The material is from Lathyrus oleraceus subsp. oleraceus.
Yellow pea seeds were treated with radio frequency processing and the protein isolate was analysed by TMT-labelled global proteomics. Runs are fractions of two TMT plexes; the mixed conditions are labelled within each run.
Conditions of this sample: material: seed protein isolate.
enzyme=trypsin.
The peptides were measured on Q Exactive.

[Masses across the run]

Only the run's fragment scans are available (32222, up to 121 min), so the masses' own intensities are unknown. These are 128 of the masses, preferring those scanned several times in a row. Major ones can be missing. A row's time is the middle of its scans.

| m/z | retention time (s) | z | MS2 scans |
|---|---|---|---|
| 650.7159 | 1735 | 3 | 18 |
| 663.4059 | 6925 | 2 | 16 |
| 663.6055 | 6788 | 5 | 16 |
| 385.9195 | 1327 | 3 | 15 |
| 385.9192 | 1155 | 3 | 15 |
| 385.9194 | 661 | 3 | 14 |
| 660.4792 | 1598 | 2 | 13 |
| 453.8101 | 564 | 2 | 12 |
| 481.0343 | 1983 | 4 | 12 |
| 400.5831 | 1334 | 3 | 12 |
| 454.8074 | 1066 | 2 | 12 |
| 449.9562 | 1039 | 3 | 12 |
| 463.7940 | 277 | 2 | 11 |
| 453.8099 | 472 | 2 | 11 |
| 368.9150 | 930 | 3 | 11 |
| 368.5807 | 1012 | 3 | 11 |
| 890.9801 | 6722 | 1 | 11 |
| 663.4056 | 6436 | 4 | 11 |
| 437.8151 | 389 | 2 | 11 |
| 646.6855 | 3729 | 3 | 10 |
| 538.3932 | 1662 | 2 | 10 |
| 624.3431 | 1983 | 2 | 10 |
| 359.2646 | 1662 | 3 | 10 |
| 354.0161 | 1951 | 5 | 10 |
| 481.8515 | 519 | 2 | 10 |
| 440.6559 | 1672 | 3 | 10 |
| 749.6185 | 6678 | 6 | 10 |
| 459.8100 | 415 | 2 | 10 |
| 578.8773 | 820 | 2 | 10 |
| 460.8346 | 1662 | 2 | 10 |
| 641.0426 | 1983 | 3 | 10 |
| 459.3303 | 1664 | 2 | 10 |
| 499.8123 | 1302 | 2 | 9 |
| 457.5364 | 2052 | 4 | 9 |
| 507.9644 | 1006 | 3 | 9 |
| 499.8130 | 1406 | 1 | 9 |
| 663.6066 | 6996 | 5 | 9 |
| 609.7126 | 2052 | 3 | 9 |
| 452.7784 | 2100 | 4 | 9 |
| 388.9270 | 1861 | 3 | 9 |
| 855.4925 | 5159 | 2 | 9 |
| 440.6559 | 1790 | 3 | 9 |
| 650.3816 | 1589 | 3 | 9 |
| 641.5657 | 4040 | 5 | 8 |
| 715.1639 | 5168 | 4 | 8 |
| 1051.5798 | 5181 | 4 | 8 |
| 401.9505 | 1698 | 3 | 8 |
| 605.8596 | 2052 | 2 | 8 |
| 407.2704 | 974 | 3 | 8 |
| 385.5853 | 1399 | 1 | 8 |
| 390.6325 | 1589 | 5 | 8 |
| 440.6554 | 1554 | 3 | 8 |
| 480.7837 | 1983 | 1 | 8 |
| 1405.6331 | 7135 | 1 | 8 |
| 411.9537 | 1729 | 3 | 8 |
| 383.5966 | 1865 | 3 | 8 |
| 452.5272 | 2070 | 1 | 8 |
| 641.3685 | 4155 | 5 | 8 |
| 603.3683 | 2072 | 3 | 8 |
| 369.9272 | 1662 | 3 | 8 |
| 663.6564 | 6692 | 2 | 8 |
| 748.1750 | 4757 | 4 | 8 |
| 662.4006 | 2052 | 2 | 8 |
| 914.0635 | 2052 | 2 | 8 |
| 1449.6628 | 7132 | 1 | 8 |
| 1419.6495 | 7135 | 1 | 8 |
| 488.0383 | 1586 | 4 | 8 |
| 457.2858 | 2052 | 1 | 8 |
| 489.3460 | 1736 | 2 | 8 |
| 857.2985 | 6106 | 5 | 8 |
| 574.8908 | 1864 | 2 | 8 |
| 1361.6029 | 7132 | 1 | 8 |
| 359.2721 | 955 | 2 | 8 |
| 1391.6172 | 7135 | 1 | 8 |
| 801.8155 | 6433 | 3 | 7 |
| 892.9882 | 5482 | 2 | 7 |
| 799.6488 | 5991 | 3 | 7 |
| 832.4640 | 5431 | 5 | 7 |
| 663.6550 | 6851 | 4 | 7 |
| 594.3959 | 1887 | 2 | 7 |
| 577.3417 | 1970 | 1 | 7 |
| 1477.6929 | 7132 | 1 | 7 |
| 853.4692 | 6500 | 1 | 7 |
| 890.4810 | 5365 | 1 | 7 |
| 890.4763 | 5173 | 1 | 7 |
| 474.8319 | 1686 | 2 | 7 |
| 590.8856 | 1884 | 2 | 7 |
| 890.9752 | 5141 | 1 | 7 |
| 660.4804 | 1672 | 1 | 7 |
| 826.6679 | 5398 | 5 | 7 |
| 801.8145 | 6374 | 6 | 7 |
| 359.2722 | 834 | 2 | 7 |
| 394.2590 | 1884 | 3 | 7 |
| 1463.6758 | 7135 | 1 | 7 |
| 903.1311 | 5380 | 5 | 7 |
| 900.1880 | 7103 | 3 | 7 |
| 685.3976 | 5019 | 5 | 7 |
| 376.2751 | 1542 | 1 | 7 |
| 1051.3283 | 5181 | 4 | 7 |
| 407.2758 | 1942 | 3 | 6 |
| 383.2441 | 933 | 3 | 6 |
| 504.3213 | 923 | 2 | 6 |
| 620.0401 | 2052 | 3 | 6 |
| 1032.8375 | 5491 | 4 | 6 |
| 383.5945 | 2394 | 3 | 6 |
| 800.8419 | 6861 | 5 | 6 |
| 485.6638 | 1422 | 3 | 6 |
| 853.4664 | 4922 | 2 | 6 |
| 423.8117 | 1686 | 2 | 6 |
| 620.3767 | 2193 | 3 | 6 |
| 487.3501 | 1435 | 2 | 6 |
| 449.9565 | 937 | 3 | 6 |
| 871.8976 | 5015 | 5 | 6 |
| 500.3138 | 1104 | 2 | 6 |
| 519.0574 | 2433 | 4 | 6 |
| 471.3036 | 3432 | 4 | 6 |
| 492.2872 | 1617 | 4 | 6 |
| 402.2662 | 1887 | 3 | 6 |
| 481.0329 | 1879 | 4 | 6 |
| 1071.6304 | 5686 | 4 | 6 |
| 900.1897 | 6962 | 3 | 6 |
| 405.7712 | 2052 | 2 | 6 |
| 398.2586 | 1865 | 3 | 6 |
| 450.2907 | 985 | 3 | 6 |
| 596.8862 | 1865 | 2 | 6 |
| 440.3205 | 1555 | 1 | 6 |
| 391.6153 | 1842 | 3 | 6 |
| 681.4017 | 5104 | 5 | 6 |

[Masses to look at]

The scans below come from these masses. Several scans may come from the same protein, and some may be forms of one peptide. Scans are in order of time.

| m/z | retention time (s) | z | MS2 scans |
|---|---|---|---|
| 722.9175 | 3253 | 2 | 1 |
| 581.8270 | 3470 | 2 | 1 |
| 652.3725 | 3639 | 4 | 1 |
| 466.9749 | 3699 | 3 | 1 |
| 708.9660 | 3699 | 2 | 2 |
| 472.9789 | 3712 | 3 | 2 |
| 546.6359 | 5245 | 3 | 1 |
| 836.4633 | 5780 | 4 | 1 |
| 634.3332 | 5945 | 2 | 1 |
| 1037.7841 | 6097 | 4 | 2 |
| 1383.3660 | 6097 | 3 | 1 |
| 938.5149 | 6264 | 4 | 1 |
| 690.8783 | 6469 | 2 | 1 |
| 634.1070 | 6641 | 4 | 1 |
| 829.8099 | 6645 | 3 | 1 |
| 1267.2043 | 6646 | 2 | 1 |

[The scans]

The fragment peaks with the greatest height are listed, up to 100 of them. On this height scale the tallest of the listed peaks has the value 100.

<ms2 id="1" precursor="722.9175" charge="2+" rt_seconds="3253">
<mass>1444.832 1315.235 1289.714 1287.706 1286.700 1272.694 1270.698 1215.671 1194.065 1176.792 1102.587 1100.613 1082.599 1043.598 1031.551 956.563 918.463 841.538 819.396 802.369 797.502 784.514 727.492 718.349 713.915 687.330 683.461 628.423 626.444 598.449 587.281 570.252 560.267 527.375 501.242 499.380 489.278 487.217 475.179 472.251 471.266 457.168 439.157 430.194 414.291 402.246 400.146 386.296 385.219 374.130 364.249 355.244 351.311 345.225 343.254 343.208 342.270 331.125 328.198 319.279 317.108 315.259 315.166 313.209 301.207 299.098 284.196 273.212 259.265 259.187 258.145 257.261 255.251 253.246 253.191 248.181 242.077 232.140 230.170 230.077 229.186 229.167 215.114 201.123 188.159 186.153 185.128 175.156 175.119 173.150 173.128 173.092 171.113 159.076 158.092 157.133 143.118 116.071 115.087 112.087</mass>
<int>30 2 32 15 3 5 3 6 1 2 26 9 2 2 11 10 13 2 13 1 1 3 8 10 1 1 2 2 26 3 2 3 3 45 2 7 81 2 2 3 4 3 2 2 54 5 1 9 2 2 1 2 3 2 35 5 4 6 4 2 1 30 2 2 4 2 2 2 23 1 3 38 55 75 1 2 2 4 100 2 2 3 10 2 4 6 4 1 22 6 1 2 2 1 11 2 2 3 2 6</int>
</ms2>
Interpretation: (tmt)-IALVTGGDSGIGR - high
Protein: NADPH-dependent aldehyde reductase 1 (KIW84_030484, A0A9D4XPH4)
Fragment annotation: 175.119: y1 +R, 232.140: y2 +G, 345.225: y3 +I, 402.246: y4 +G, 489.278: y5 +S, 718.349: y8 +GGD, 819.396: y9 +T, 918.463: y10 +V, 1031.551: y11 +L, 1102.587: y12 +A, 343.254: b1 +(tmt)-I, 414.291: b2 +A, 527.375: b3 +L, 626.444: b4 +V, 727.492: b5 +T, 784.514: b6 +G, 841.538: b7 +G, 956.563: b8 +D, 1043.598: b9 +S, 1100.613: b10 +G, 158.092: y1-17, 215.114: y2-17, 328.198: y3-17, 385.219: y4-17, 471.266: y5-18, 472.251: y5-17, 587.281: y6-17, 802.369: y9-17, 1082.599: b10-18, 315.259: a1, 386.296: a2, 499.380: a3, 598.449: a4, 713.915: p-18^2, 1444.832: p, 143.118: internal GI-28, 157.133: internal AL-28, 159.076: internal TG, 171.113: internal GI, 173.128: internal VT-28, 185.128: internal AL, 201.123: internal VT, 230.077: internal GGD, 258.145: internal VTG, 284.196: internal ALV, 315.166: internal VTGG, 317.108: internal GGDS, 331.125: internal TGGD, 112.087: immonium R-17, 230.170: whole tag

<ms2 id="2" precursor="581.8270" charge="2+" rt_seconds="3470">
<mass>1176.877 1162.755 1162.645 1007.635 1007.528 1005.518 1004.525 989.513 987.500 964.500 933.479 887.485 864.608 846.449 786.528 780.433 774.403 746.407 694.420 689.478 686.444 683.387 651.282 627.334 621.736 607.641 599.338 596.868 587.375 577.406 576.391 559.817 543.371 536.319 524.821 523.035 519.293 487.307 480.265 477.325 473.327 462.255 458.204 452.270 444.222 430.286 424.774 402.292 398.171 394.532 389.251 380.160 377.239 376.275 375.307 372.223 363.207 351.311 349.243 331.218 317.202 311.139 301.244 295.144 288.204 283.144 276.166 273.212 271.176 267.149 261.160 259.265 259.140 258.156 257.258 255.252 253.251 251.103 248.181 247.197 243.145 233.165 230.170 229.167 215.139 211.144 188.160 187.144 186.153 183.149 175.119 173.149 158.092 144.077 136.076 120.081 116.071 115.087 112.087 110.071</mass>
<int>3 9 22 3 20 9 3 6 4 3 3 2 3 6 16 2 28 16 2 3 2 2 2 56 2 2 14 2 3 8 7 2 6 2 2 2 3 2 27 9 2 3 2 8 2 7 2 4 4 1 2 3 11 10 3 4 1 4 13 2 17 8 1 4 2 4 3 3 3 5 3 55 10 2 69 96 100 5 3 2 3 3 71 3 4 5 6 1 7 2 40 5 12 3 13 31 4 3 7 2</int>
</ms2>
Interpretation: (tmt)-SYFFLTR - high
Protein: NADPH-dependent aldehyde reductase 1 (KIW84_030484, A0A9D4XPH4)
Fragment annotation: 175.119: y1 +R, 276.166: y2 +T, 389.251: y3 +L, 536.319: y4 +F, 683.387: y5 +F, 846.449: y6 +Y, 317.202: b1 +(tmt)-S, 480.265: b2 +Y, 627.334: b3 +F, 774.403: b4 +F, 887.485: b5 +L, 158.092: y1-17, 258.156: y2-18, 259.140: y2-17, 372.223: y3-17, 519.293: y4-17, 462.255: b2-18, 452.270: a2, 599.338: a3, 746.407: a4, 1162.645: p, 458.204: internal YFF, 112.087: immonium R-17, 120.081: immonium F, 136.076: immonium Y, 230.170: whole tag

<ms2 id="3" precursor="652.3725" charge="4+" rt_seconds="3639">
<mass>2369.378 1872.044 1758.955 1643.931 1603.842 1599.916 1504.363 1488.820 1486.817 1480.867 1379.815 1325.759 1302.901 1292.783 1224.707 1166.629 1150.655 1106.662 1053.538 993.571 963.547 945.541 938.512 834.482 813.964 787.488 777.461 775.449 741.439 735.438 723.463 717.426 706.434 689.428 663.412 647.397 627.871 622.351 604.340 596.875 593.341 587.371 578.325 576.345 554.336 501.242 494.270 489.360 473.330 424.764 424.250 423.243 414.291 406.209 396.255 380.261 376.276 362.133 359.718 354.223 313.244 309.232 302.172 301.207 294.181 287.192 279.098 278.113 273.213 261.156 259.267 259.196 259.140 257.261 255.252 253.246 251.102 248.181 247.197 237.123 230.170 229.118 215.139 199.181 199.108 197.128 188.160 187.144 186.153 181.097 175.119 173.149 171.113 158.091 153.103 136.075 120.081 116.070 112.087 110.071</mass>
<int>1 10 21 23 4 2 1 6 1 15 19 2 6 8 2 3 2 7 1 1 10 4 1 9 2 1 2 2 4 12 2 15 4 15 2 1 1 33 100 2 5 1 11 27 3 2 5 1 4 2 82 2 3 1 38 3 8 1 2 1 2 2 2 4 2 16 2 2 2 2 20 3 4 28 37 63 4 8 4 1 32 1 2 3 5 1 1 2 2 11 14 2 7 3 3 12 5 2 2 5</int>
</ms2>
Interpretation: (tmt)-GHPTLIDYTSTK(tmt)GAIVAFTR - high
Protein: NADPH-dependent aldehyde reductase 1 (KIW84_030484, A0A9D4XPH4)
Fragment annotation: 175.119: y1 +R, 494.270: y4 +AFT, 593.341: y5 +V, 777.461: y7 +AI, 834.482: y8 +G, 1292.783: y10 +TK(tmt), 1379.815: y11 +S, 1480.867: y12 +T, 1643.931: y13 +Y, 1758.955: y14 +D, 1872.044: y15 +I, 287.192: b1 +(tmt)-G, 424.250: b2 +H, 261.156: b3^2 +P, 622.351: b4 +T, 735.438: b5 +L, 424.764: b6^2 +I, 963.547: b7 +D, 158.091: y1-17, 259.140: y2-17, 406.209: y3-17, 587.371: y9-18^2, 813.964: y13-17^2, 604.340: b4-18, 717.426: b5-18, 945.541: b7-18, 259.196: a1, 396.255: a2, 171.113: internal VA, 181.097: internal PT-18, 187.144: internal TL-28, 197.128: internal TL-18, 199.108: internal PT, 215.139: internal TL, 229.118: internal ID, 251.102: internal DY-28, 279.098: internal DY, 647.397: internal TSTK(tmt), 110.071: immonium H, 112.087: immonium R-17, 120.081: immonium F, 136.075: immonium Y, 230.170: whole tag

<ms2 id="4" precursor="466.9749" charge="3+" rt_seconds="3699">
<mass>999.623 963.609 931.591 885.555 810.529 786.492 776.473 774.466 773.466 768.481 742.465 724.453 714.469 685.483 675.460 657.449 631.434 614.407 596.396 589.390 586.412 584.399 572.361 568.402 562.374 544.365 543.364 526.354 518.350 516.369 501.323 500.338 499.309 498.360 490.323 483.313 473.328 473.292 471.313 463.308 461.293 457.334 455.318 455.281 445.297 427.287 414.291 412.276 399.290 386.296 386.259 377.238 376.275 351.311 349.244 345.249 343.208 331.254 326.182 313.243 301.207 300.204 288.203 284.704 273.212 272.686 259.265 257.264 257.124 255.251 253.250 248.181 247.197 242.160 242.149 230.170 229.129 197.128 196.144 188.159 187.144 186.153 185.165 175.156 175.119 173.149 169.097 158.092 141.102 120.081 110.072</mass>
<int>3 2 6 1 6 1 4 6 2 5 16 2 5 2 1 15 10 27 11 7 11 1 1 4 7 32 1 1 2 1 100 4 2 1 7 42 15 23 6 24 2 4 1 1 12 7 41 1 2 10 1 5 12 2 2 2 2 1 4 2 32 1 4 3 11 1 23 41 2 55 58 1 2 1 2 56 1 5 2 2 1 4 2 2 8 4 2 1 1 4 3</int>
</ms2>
Interpretation: unidentified

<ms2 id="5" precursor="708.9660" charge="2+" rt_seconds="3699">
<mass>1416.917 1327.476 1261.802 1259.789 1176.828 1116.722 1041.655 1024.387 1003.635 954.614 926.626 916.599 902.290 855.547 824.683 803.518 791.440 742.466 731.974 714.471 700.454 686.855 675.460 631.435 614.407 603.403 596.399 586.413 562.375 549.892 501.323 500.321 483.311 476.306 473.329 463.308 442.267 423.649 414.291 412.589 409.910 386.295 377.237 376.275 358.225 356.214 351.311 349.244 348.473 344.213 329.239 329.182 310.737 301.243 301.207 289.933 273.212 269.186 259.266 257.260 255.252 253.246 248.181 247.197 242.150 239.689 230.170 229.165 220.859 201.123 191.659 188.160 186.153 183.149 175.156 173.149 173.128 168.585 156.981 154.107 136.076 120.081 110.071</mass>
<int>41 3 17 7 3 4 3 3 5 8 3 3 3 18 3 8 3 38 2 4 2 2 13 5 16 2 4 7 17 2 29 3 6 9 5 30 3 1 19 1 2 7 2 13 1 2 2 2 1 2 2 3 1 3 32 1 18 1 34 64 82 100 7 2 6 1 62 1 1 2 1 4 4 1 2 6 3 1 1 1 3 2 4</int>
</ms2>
Interpretation: (tmt)-ALSLQLVSK(tmt) - high
Protein: NADPH-dependent aldehyde reductase 1 (KIW84_030484, A0A9D4XPH4)
Fragment annotation: 376.275: y1 +K(tmt), 463.308: y2 +S, 562.375: y3 +V, 675.460: y4 +L, 803.518: y5 +Q, 916.599: y6 +L, 1003.635: y7 +S, 1116.722: y8 +L, 301.207: b1 +(tmt)-A, 414.291: b2 +L, 501.323: b3 +S, 614.407: b4 +L, 742.466: b5 +Q, 855.547: b6 +L, 954.614: b7 +V, 1041.655: b8 +S, 483.311: b3-18, 596.399: b4-18, 273.212: a1, 386.295: a2, 473.329: a3, 586.413: a4, 714.471: a5, 926.626: a7, 700.454: p-17^2, 1416.917: p, 329.182: internal SLQ, 442.267: internal LSLQ, 230.170: whole tag

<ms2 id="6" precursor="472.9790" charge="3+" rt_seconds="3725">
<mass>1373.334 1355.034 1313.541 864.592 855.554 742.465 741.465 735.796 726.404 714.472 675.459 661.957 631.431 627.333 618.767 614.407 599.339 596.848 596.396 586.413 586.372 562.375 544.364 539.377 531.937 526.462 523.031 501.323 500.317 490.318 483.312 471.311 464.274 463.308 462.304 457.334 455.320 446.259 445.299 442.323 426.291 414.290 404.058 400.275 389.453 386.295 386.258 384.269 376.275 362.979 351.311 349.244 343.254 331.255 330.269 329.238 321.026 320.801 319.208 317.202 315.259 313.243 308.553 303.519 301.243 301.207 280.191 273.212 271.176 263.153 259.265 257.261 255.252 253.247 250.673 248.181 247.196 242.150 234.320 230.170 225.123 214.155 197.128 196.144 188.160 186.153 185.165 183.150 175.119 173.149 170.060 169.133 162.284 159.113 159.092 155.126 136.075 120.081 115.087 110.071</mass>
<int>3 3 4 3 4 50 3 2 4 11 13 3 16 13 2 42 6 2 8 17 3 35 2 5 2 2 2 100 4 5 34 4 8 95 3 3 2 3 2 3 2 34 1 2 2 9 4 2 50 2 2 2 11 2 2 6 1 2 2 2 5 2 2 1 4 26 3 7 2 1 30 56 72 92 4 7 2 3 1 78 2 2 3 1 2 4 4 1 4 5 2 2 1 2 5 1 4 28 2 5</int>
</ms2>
The same neutral mass as scan 5, in a different charge state and at about the same time. Shared peaks include scan 5's b3, b4, b5, b6, y1, y2, y3 and y4.
Interpretation: (tmt)-ALSLQLVSK(tmt) - high
Protein: NADPH-dependent aldehyde reductase 1 (KIW84_030484, A0A9D4XPH4)
Fragment annotation: 376.275: y1 +K(tmt), 463.308: y2 +S, 562.375: y3 +V, 675.459: y4 +L, 301.207: b1 +(tmt)-A, 414.290: b2 +L, 501.323: b3 +S, 614.407: b4 +L, 742.465: b5 +Q, 855.554: b6 +L, 445.299: y2-18, 544.364: y3-18, 483.312: b3-18, 596.396: b4-18, 273.212: a1, 386.295: a2, 586.413: a4, 714.472: a5, 214.155: internal LQ-28, 242.150: internal LQ, 230.170: whole tag

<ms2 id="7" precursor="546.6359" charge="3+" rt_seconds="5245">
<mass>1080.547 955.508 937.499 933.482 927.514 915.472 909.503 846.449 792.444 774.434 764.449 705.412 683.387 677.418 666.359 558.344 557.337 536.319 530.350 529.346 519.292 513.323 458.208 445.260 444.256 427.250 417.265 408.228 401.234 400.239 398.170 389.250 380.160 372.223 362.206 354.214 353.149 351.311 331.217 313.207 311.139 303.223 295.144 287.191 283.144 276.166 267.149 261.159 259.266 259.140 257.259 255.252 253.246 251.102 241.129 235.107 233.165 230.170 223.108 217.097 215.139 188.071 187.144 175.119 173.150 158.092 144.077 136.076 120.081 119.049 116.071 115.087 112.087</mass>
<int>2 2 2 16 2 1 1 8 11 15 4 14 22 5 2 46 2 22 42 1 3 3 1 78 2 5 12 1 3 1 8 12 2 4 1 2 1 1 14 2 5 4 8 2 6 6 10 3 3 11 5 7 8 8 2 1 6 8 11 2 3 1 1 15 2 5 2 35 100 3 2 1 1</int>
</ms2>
Against scan 2, this peptide measures about 475.25 Da heavier. Recurring here: scan 2's y1, y2, y3, y4, y5 and y6. Shifted by that mass: that scan's b1 to 792.444 (b5 here), b2 to 955.508 (b6 here).
Interpretation: (tmt)-TNIFSYFFLTR - high
Protein: NADPH-dependent aldehyde reductase 1 (KIW84_030484, A0A9D4XPH4)
Fragment annotation: 175.119: y1 +R, 276.166: y2 +T, 389.250: y3 +L, 536.319: y4 +F, 683.387: y5 +F, 846.449: y6 +Y, 933.482: y7 +S, 1080.547: y8 +F, 331.217: b1 +(tmt)-T, 445.260: b2 +N, 558.344: b3 +I, 705.412: b4 +F, 792.444: b5 +S, 955.508: b6 +Y, 158.092: y1-17, 259.140: y2-17, 372.223: y3-17, 519.292: y4-17, 666.359: y5-17, 915.472: y7-18, 427.250: b2-18, 774.434: b5-18, 937.499: b6-18, 303.223: a1, 417.265: a2, 530.350: a3, 677.418: a4, 764.449: a5, 927.514: a6, 187.144: internal LT-28, 215.139: internal LT, 217.097: internal FS-18, 223.108: internal SY-28, 233.165: internal IF-28, 235.107: internal FS, 251.102: internal SY, 261.159: internal IF, 267.149: internal FF-28, 283.144: internal YF-28, 295.144: internal FF, 311.139: internal YF, 362.206: internal FLT, 380.160: internal FSY-18, 398.170: internal FSY, 408.228: internal FFL, 458.208: internal YFF, 112.087: immonium R-17, 120.081: immonium F, 136.076: immonium Y, 230.170: whole tag

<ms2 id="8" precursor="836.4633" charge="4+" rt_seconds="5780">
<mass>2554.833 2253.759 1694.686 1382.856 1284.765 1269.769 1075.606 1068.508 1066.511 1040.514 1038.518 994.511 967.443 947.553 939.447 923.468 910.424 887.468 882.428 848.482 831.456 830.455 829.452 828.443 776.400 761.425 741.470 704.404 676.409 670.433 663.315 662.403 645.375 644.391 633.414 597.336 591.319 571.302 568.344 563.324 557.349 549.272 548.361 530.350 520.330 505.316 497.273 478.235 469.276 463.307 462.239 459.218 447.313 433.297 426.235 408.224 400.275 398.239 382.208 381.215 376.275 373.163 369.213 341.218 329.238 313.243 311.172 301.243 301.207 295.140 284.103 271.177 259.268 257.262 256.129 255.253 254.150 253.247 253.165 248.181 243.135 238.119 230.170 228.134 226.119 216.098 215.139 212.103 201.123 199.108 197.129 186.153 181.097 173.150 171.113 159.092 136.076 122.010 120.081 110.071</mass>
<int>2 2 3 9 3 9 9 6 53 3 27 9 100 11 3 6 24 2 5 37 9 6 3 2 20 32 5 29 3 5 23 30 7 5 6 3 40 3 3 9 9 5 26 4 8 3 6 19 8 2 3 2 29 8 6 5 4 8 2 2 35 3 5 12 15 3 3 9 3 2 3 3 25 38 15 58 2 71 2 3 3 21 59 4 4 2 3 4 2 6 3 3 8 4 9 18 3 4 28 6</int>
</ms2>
Interpretation: [+229.1629]-AVC[+45.9877]NLFALEGATVVFTFVK[+229.1629]GHEEK[+229.1629] - fairly high
Protein: NADPH-dependent aldehyde reductase 1 (KIW84_030484, A0A9D4XPH4)
Fragment annotation: 376.275: y1 +K[+229.1629], 505.316: y2 +E, 253.165: y2^2, 828.443: y5 +GHE, 1284.765: y7 +VK[+229.1629], 301.207: b1 +[+229.1629]-A, 400.275: b2 +V, 549.272: b3 +C[+45.9877], 663.315: b4 +N, 776.400: b5 +L, 923.468: b6 +F, 994.511: b7 +A, 110.071: immonium H, 120.081: immonium F, 230.170: whole tag

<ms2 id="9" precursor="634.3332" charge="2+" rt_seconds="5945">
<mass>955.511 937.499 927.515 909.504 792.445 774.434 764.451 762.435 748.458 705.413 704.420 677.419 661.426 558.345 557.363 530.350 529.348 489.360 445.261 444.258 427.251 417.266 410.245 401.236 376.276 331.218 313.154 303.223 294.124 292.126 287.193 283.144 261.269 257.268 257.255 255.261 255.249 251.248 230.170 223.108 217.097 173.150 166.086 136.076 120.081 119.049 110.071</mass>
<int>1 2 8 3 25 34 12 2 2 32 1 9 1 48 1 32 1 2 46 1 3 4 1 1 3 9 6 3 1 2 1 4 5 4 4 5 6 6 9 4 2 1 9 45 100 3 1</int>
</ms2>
Relative to scan 7, this peptide measures about 370.23 Da lighter. Shared peaks include scan 7's b1, b2, b3, b4, b5 and b6. Shifted by that mass: that scan's y4 to 166.086 (y1 here), y5 to 313.154 (y2 here).
Interpretation: (tmt)-TNIFSYFF - high
Protein: NADPH-dependent aldehyde reductase 1 (KIW84_030484, A0A9D4XPH4)
Fragment annotation: 166.086: y1 +F, 313.154: y2 +F, 331.218: b1 +(tmt)-T, 445.261: b2 +N, 558.345: b3 +I, 705.413: b4 +F, 792.445: b5 +S, 955.511: b6 +Y, 427.251: b2-18, 774.434: b5-18, 937.499: b6-18, 303.223: a1, 417.266: a2, 530.350: a3, 677.419: a4, 764.451: a5, 927.515: a6, 120.081: immonium F, 136.076: immonium Y, 230.170: whole tag

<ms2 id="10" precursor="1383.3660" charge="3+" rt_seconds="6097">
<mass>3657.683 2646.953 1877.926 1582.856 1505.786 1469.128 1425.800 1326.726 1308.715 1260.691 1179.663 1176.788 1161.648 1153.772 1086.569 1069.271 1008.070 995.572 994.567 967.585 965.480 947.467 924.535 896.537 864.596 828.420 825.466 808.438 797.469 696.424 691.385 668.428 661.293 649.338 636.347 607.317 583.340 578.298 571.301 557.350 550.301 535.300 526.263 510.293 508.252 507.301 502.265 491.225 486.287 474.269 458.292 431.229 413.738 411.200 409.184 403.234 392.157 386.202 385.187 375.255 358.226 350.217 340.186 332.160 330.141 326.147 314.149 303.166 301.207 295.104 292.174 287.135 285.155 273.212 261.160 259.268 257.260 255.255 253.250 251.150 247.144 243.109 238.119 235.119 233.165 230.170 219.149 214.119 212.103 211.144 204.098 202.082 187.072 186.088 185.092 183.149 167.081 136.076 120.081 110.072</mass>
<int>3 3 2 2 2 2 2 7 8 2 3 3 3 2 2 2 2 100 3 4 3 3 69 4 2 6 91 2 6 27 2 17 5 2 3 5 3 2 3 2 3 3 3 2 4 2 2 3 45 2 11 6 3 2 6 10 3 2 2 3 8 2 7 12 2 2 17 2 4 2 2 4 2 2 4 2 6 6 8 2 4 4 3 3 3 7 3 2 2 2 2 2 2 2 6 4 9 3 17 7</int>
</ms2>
Interpretation: [+229.1629]-AGQPIEVAPSFVFLASNQC[+45.9877]SSYITGQVLHPNGGTVVNA - fairly high
Protein: NADPH-dependent aldehyde reductase 1 (KIW84_030484, A0A9D4XPH4)
Fragment annotation: 204.098: y2 +NA, 303.166: y3 +V, 828.420: y9, 965.480: y10 +H, 301.207: b1 +[+229.1629]-A, 358.226: b2 +G, 486.287: b3 +Q, 583.340: b4 +P, 696.424: b5 +I, 825.466: b6 +E, 924.535: b7 +V, 995.572: b8 +A, 1179.663: b10 +PS, 1326.726: b11 +F, 1425.800: b12 +V, 186.088: y2-18, 187.072: y2-17, 285.155: y3-18, 947.467: y10-18, 808.438: b6-17, 1161.648: b10-18, 1308.715: b11-18, 273.212: a1, 458.292: a3, 668.428: a5, 797.469: a6, 896.537: a7, 167.081: internal PS-18, 183.149: internal PI-28, 185.092: internal PS, 202.082: internal SN, 211.144: internal PI, 212.103: internal PN, 214.119: internal VN, 219.149: internal FV-28, 233.165: internal FL-28, 235.119: internal HP, 243.109: internal NQ, 247.144: internal FV, 251.150: internal LH, 261.160: internal FL, 287.135: internal TGQ, 314.149: internal PSF-18, 326.147: internal PNGG, 330.141: internal SNQ, 332.160: internal PSF, 340.186: internal PIE, 350.217: internal VLH, 386.202: internal LASN, 431.229: internal PSFV, 510.293: internal PIEVA, 526.263: internal PNGGTV, 578.298: internal PSFVF, 691.385: internal PSFVFL, 110.072: immonium H, 120.081: immonium F, 136.076: immonium Y, 230.170: whole tag

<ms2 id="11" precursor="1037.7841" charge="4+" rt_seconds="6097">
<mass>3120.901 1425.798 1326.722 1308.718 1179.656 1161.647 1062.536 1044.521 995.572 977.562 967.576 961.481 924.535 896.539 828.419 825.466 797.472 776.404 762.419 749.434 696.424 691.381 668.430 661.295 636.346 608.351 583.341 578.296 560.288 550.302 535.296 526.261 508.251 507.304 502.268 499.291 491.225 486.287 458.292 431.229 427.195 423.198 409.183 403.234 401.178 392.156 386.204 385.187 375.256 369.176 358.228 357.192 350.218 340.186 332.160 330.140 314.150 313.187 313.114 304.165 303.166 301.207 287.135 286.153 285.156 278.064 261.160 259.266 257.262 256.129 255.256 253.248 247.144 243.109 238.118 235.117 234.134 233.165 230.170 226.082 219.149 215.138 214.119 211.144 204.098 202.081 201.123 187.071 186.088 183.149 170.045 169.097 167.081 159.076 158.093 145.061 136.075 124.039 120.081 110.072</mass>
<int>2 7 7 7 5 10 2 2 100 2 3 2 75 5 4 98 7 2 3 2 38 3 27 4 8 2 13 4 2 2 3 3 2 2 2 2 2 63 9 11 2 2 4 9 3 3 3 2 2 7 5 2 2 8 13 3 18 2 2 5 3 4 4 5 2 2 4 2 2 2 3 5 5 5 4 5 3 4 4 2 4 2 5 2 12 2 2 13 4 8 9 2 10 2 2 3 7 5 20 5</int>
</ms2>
The same neutral mass as scan 10, in a different charge state and at about the same time. Recurring here: scan 10's b7, b8, b10, b11, b12, y2, y3 and y9.
Interpretation: [+229.1629]-AGQPIEVAPSFVFLASNQC[+45.9877]SSYITGQVLHPNGGTVVNA - fairly high
Protein: NADPH-dependent aldehyde reductase 1 (KIW84_030484, A0A9D4XPH4)
Fragment annotation: 204.098: y2 +NA, 303.166: y3 +V, 828.419: y9, 301.207: b1 +[+229.1629]-A, 358.228: b2 +G, 486.287: b3 +Q, 583.341: b4 +P, 696.424: b5 +I, 825.466: b6 +E, 924.535: b7 +V, 995.572: b8 +A, 1179.656: b10 +PS, 1326.722: b11 +F, 1425.798: b12 +V, 186.088: y2-18, 187.071: y2-17, 285.156: y3-18, 977.562: b8-18, 1161.647: b10-18, 1308.718: b11-18, 458.292: a3, 668.430: a5, 797.472: a6, 896.539: a7, 967.576: a8, 159.076: internal AS, 169.097: internal AP, 183.149: internal PI-28, 201.123: internal TV, 202.081: internal SN, 211.144: internal PI, 214.119: internal VN, 215.138: internal IT, 219.149: internal FV-28, 233.165: internal FL-28, 235.117: internal HP, 238.118: internal APS-18, 243.109: internal NQ, 247.144: internal FV, 256.129: internal APS, 261.160: internal FL, 278.064: internal QC[+45.9877], 287.135: internal TGQ, 313.187: internal VVN, 314.150: internal PSF-18, 330.140: internal SNQ, 332.160: internal PSF, 340.186: internal PIE, 350.218: internal VLH, 386.204: internal LASN, 401.178: internal ASNQ, 427.195: internal PNGGT, 431.229: internal PSFV, 526.261: internal PNGGTV, 578.296: internal PSFVF, 691.381: internal PSFVFL, 110.072: immonium H, 120.081: immonium F, 136.075: immonium Y, 230.170: whole tag

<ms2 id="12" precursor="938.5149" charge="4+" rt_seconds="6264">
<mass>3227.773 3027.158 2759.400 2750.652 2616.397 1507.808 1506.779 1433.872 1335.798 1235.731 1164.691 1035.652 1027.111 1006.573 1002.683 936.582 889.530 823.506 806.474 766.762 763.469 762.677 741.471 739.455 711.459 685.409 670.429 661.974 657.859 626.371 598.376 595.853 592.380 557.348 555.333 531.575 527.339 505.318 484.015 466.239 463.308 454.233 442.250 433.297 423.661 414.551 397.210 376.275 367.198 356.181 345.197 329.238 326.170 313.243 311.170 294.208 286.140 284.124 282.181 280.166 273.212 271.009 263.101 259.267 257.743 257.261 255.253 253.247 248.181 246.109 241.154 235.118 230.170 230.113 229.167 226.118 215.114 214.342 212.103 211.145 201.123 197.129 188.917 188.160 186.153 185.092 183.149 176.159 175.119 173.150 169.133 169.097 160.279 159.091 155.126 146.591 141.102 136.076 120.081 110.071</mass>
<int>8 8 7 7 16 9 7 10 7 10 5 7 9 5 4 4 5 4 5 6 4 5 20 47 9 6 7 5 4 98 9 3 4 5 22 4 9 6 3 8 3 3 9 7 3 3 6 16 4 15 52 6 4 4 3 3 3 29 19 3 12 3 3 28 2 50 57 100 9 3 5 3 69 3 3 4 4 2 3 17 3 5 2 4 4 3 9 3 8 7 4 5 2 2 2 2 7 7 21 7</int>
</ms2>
Interpretation: [+229.1629]-DPLAIPADLGFDEDC[+45.9877]K[+229.1629]IVVAEVIK[+229.1629]AYGR - fairly high
Protein: NADPH-dependent aldehyde reductase 1 (KIW84_030484, A0A9D4XPH4)
Fragment annotation: 175.119: y1 +R, 466.239: y4 +AYG, 823.506: y5 +K[+229.1629], 936.582: y6 +I, 1035.652: y7 +V, 1164.691: y8 +E, 1235.731: y9 +A, 1433.872: y11 +VV, 1027.111: y14^2 +C[+45.9877]K[+229.1629]I, 2616.397: y19, 345.197: b1 +[+229.1629]-D, 442.250: b2 +P, 555.333: b3 +L, 626.371: b4 +A, 739.455: b5 +I, 215.114: y2-17, 806.474: y5-17, 889.530: b7-18, 527.339: a3, 598.376: a4, 711.459: a5, 282.181: internal PLA, 284.124: internal PAD, 286.140: internal DLG, 397.210: internal IPAD, 454.233: internal PADLG, 120.081: immonium F, 136.076: immonium Y, 230.170: whole tag

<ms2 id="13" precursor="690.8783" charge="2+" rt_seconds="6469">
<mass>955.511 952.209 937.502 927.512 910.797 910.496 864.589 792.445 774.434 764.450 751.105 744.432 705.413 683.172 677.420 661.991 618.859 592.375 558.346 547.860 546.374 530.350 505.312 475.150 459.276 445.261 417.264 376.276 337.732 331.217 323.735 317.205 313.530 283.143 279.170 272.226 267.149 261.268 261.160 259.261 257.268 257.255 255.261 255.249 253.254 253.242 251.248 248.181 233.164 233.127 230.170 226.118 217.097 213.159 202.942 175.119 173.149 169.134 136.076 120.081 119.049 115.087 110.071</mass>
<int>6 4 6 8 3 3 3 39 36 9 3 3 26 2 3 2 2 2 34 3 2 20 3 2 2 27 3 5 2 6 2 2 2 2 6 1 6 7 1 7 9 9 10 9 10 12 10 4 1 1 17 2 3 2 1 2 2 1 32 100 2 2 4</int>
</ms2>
Against scan 9, the neutral mass is about 113.09 Da heavier. Shared peaks include scan 9's b1, b2, b3, b4, b5 and b6. Shifted by that mass: that scan's y1 to 279.170 (y2 here).
Interpretation: (tmt)-TNIFSYFFL - high
Protein: NADPH-dependent aldehyde reductase 1 (KIW84_030484, A0A9D4XPH4)
Fragment annotation: 279.170: y2 +FL, 331.217: b1 +(tmt)-T, 445.261: b2 +N, 558.346: b3 +I, 705.413: b4 +F, 792.445: b5 +S, 955.511: b6 +Y, 261.160: y2-18, 774.434: b5-18, 937.502: b6-18, 417.264: a2, 530.350: a3, 677.420: a4, 764.450: a5, 927.512: a6, 120.081: immonium F, 136.076: immonium Y, 230.170: whole tag

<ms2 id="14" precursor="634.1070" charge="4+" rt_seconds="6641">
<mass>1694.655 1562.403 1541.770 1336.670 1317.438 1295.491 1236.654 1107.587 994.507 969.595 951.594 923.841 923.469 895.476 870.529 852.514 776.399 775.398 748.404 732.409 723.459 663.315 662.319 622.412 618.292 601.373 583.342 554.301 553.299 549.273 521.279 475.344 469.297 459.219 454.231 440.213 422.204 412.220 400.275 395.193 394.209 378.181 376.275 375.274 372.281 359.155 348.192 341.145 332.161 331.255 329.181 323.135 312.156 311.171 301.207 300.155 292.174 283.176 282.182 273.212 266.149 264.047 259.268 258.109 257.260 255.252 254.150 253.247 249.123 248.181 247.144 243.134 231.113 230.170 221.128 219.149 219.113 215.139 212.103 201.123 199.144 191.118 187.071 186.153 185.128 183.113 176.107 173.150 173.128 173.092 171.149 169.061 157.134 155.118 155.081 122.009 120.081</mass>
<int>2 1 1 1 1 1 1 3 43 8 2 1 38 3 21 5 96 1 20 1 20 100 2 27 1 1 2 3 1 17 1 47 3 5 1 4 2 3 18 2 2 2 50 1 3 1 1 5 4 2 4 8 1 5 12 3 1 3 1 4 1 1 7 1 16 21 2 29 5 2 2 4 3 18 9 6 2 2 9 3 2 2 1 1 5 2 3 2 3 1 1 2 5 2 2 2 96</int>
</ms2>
Against scan 8, this peptide measures about 809.43 Da lighter. Shared peaks include scan 8's b1, b2, b3, b4, b5, b6, b7 and y1. Moved by the same mass: scan 8's y7 to 475.344 (y2 here).
Interpretation: [+229.1629]-AVC[+45.9877]NLFALEGATVVFTFVK[+229.1629] - fairly high
Protein: NADPH-dependent aldehyde reductase 1 (KIW84_030484, A0A9D4XPH4)
Fragment annotation: 376.275: y1 +K[+229.1629], 475.344: y2 +V, 622.412: y3 +F, 723.459: y4 +T, 870.529: y5 +F, 969.595: y6 +V, 301.207: b1 +[+229.1629]-A, 400.275: b2 +V, 549.273: b3 +C[+45.9877], 663.315: b4 +N, 776.399: b5 +L, 923.469: b6 +F, 994.507: b7 +A, 1107.587: b8 +L, 852.514: y5-18, 951.594: y6-18, 273.212: a1, 372.281: a2, 521.279: a3, 748.404: a5, 895.476: a6, 155.081: internal AT-18, 157.134: internal AL-28, 169.061: internal EG-18, 171.149: internal VV-28, 173.092: internal AT, 173.128: internal TV-28, 183.113: internal TV-18, 185.128: internal AL, 187.071: internal EG, 191.118: internal FA-28, 199.144: internal VV, 201.123: internal TV, 215.139: internal LE-28, 219.113: internal FA, 219.149: internal VF-28, 221.128: internal FT-28, 231.113: internal FT-18, 243.134: internal LE, 247.144: internal VF, 249.123: internal FT, 258.109: internal EGA, 264.047: internal C[+45.9877]N, 300.155: internal LEG, 329.181: internal GATV, 348.192: internal VFT, 359.155: internal EGAT, 120.081: immonium F, 230.170: whole tag

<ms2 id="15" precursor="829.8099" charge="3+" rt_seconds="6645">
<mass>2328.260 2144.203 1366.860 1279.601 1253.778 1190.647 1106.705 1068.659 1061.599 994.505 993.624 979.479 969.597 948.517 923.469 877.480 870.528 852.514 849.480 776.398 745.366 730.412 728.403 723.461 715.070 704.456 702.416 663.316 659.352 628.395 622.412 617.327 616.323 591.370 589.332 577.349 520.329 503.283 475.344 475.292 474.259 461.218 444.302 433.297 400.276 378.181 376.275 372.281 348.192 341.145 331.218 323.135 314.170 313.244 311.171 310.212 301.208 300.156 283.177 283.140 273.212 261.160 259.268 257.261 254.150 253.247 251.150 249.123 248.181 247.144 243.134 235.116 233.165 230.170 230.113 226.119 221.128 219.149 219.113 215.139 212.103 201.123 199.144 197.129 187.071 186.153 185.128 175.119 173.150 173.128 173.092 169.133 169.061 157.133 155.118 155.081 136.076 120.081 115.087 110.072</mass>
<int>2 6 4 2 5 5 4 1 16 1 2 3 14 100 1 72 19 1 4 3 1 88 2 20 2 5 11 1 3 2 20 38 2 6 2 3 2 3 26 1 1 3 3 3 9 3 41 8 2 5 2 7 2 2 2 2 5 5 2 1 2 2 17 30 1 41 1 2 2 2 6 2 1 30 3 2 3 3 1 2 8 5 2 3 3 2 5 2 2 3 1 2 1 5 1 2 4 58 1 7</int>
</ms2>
Relative to scan 14, the neutral mass is about 45.99 Da lighter. Shared peaks include scan 14's b1, b2, y1, y2, y3, y4, y5 and y6. Moved by the same mass: scan 14's b3 to 503.283, b4 to 617.327, b5 to 730.412, b6 to 877.480, b7 to 948.517.
Interpretation: [+229.1629]-AVCNLFALEGATVVFTFVK[+229.1629] - fairly high
Protein: NADPH-dependent aldehyde reductase 1 (KIW84_030484, A0A9D4XPH4)
Fragment annotation: 376.275: y1 +K[+229.1629], 475.344: y2 +V, 622.412: y3 +F, 723.461: y4 +T, 870.528: y5 +F, 969.597: y6 +V, 1068.659: y7 +V, 301.208: b1 +[+229.1629]-A, 400.276: b2 +V, 503.283: b3 +C, 617.327: b4 +N, 730.412: b5 +L, 877.480: b6 +F, 948.517: b7 +A, 1061.599: b8 +L, 1190.647: b9 +E, 852.514: y5-18, 273.212: a1, 372.281: a2, 475.292: a3, 589.332: a4, 702.416: a5, 849.480: a6, 155.081: internal AT-18, 157.133: internal AL-28, 169.061: internal EG-18, 173.092: internal AT, 173.128: internal TV-28, 185.128: internal AL, 187.071: internal EG, 199.144: internal VV, 201.123: internal TV, 212.103: internal GAT-18, 215.139: internal LE-28, 219.113: internal FA, 219.149: internal VF-28, 221.128: internal FT-28, 230.113: internal GAT, 233.165: internal LF-28, 243.134: internal LE, 247.144: internal VF, 249.123: internal FT, 261.160: internal LF, 300.156: internal LEG, 314.170: internal ALE, 348.192: internal VFT, 120.081: immonium F, 230.170: whole tag

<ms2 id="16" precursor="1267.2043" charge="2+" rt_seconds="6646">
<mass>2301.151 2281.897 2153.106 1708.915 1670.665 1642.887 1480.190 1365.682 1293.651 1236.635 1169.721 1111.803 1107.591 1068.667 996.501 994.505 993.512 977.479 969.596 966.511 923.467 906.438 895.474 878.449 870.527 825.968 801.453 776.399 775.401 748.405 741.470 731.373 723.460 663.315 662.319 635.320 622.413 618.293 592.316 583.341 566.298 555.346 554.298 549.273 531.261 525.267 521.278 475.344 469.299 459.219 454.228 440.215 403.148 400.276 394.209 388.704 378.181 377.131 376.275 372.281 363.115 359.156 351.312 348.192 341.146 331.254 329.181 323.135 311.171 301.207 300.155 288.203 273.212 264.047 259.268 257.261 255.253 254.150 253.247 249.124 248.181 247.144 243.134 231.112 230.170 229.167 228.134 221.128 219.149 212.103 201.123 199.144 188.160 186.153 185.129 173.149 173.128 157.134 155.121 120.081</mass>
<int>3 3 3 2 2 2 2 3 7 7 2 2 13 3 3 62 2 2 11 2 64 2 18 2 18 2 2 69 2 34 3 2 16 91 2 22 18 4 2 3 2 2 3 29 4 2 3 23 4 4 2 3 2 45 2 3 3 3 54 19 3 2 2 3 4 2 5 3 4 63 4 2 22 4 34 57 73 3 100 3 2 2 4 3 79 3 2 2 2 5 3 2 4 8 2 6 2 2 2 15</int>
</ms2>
Same neutral mass as scan 14, at another charge and at about the same time. Shared peaks include scan 14's b7, b8, y1, y2, y3, y4, y5 and y6.
Interpretation: [+229.1629]-AVC[+45.9877]NLFALEGATVVFTFVK[+229.1629] - fairly high
Protein: NADPH-dependent aldehyde reductase 1 (KIW84_030484, A0A9D4XPH4)
Fragment annotation: 376.275: y1 +K[+229.1629], 475.344: y2 +V, 622.413: y3 +F, 723.460: y4 +T, 870.527: y5 +F, 969.596: y6 +V, 1068.667: y7 +V, 1169.721: y8 +T, 301.207: b1 +[+229.1629]-A, 400.276: b2 +V, 549.273: b3 +C[+45.9877], 663.315: b4 +N, 776.399: b5 +L, 923.467: b6 +F, 994.505: b7 +A, 1107.591: b8 +L, 1236.635: b9 +E, 1293.651: b10 +G, 531.261: b3-18, 906.438: b6-17, 977.479: b7-17, 273.212: a1, 372.281: a2, 521.278: a3, 635.320: a4, 748.405: a5, 895.474: a6, 966.511: a7, 157.134: internal AL-28, 173.128: internal TV-28, 185.129: internal AL, 199.144: internal VV, 201.123: internal TV, 219.149: internal VF-28, 221.128: internal FT-28, 228.134: internal NL, 231.112: internal FT-18, 243.134: internal LE, 247.144: internal VF, 249.124: internal FT, 264.047: internal C[+45.9877]N, 300.155: internal LEG, 329.181: internal GATV, 348.192: internal VFT, 359.156: internal EGAT, 363.115: internal VC[+45.9877]N, 377.131: internal C[+45.9877]NL, 120.081: immonium F, 230.170: whole tag

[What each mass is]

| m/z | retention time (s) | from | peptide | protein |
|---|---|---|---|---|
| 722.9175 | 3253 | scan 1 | (tmt)-IALVTGGDSGIGR | NADPH-dependent aldehyde reductase 1 (A0A9D4XPH4) |
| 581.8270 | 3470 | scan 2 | (tmt)-SYFFLTR | NADPH-dependent aldehyde reductase 1 (A0A9D4XPH4) |
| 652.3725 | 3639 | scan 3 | (tmt)-GHPTLIDYTSTK(tmt)GAIVAFTR | NADPH-dependent aldehyde reductase 1 (A0A9D4XPH4) |
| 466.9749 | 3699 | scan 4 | unassigned | - |
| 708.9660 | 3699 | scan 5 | (tmt)-ALSLQLVSK(tmt) | NADPH-dependent aldehyde reductase 1 (A0A9D4XPH4) |
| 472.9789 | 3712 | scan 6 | (tmt)-ALSLQLVSK(tmt) | NADPH-dependent aldehyde reductase 1 (A0A9D4XPH4) |
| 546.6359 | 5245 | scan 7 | (tmt)-TNIFSYFFLTR | NADPH-dependent aldehyde reductase 1 (A0A9D4XPH4) |
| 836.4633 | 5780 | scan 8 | [+229.1629]-AVC[+45.9877]NLFALEGATVVFTFVK[+229.1629]GHEEK[+229.1629] | NADPH-dependent aldehyde reductase 1 (A0A9D4XPH4) |
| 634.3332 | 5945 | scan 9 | (tmt)-TNIFSYFF | NADPH-dependent aldehyde reductase 1 (A0A9D4XPH4) |
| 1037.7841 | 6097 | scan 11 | [+229.1629]-AGQPIEVAPSFVFLASNQC[+45.9877]SSYITGQVLHPNGGTVVNA | NADPH-dependent aldehyde reductase 1 (A0A9D4XPH4) |
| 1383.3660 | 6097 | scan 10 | [+229.1629]-AGQPIEVAPSFVFLASNQC[+45.9877]SSYITGQVLHPNGGTVVNA | NADPH-dependent aldehyde reductase 1 (A0A9D4XPH4) |
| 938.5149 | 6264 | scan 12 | [+229.1629]-DPLAIPADLGFDEDC[+45.9877]K[+229.1629]IVVAEVIK[+229.1629]AYGR | NADPH-dependent aldehyde reductase 1 (A0A9D4XPH4) |
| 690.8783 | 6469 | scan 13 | (tmt)-TNIFSYFFL | NADPH-dependent aldehyde reductase 1 (A0A9D4XPH4) |
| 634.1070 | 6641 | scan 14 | [+229.1629]-AVC[+45.9877]NLFALEGATVVFTFVK[+229.1629] | NADPH-dependent aldehyde reductase 1 (A0A9D4XPH4) |
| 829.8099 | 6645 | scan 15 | [+229.1629]-AVCNLFALEGATVVFTFVK[+229.1629] | NADPH-dependent aldehyde reductase 1 (A0A9D4XPH4) |
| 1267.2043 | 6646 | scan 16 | [+229.1629]-AVC[+45.9877]NLFALEGATVVFTFVK[+229.1629] | NADPH-dependent aldehyde reductase 1 (A0A9D4XPH4) |

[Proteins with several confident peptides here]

- Scans 1, 2, 3, 5, 6, 7, 8, 9, 10, 11, 12, 13, 14, 15 and 16: 11 peptides of NADPH-dependent aldehyde reductase 1 (KIW84_030484, A0A9D4XPH4). These scans cover residues 44-80, 99-126, 157-167, 190-218 and 256-293 of its 293 residues.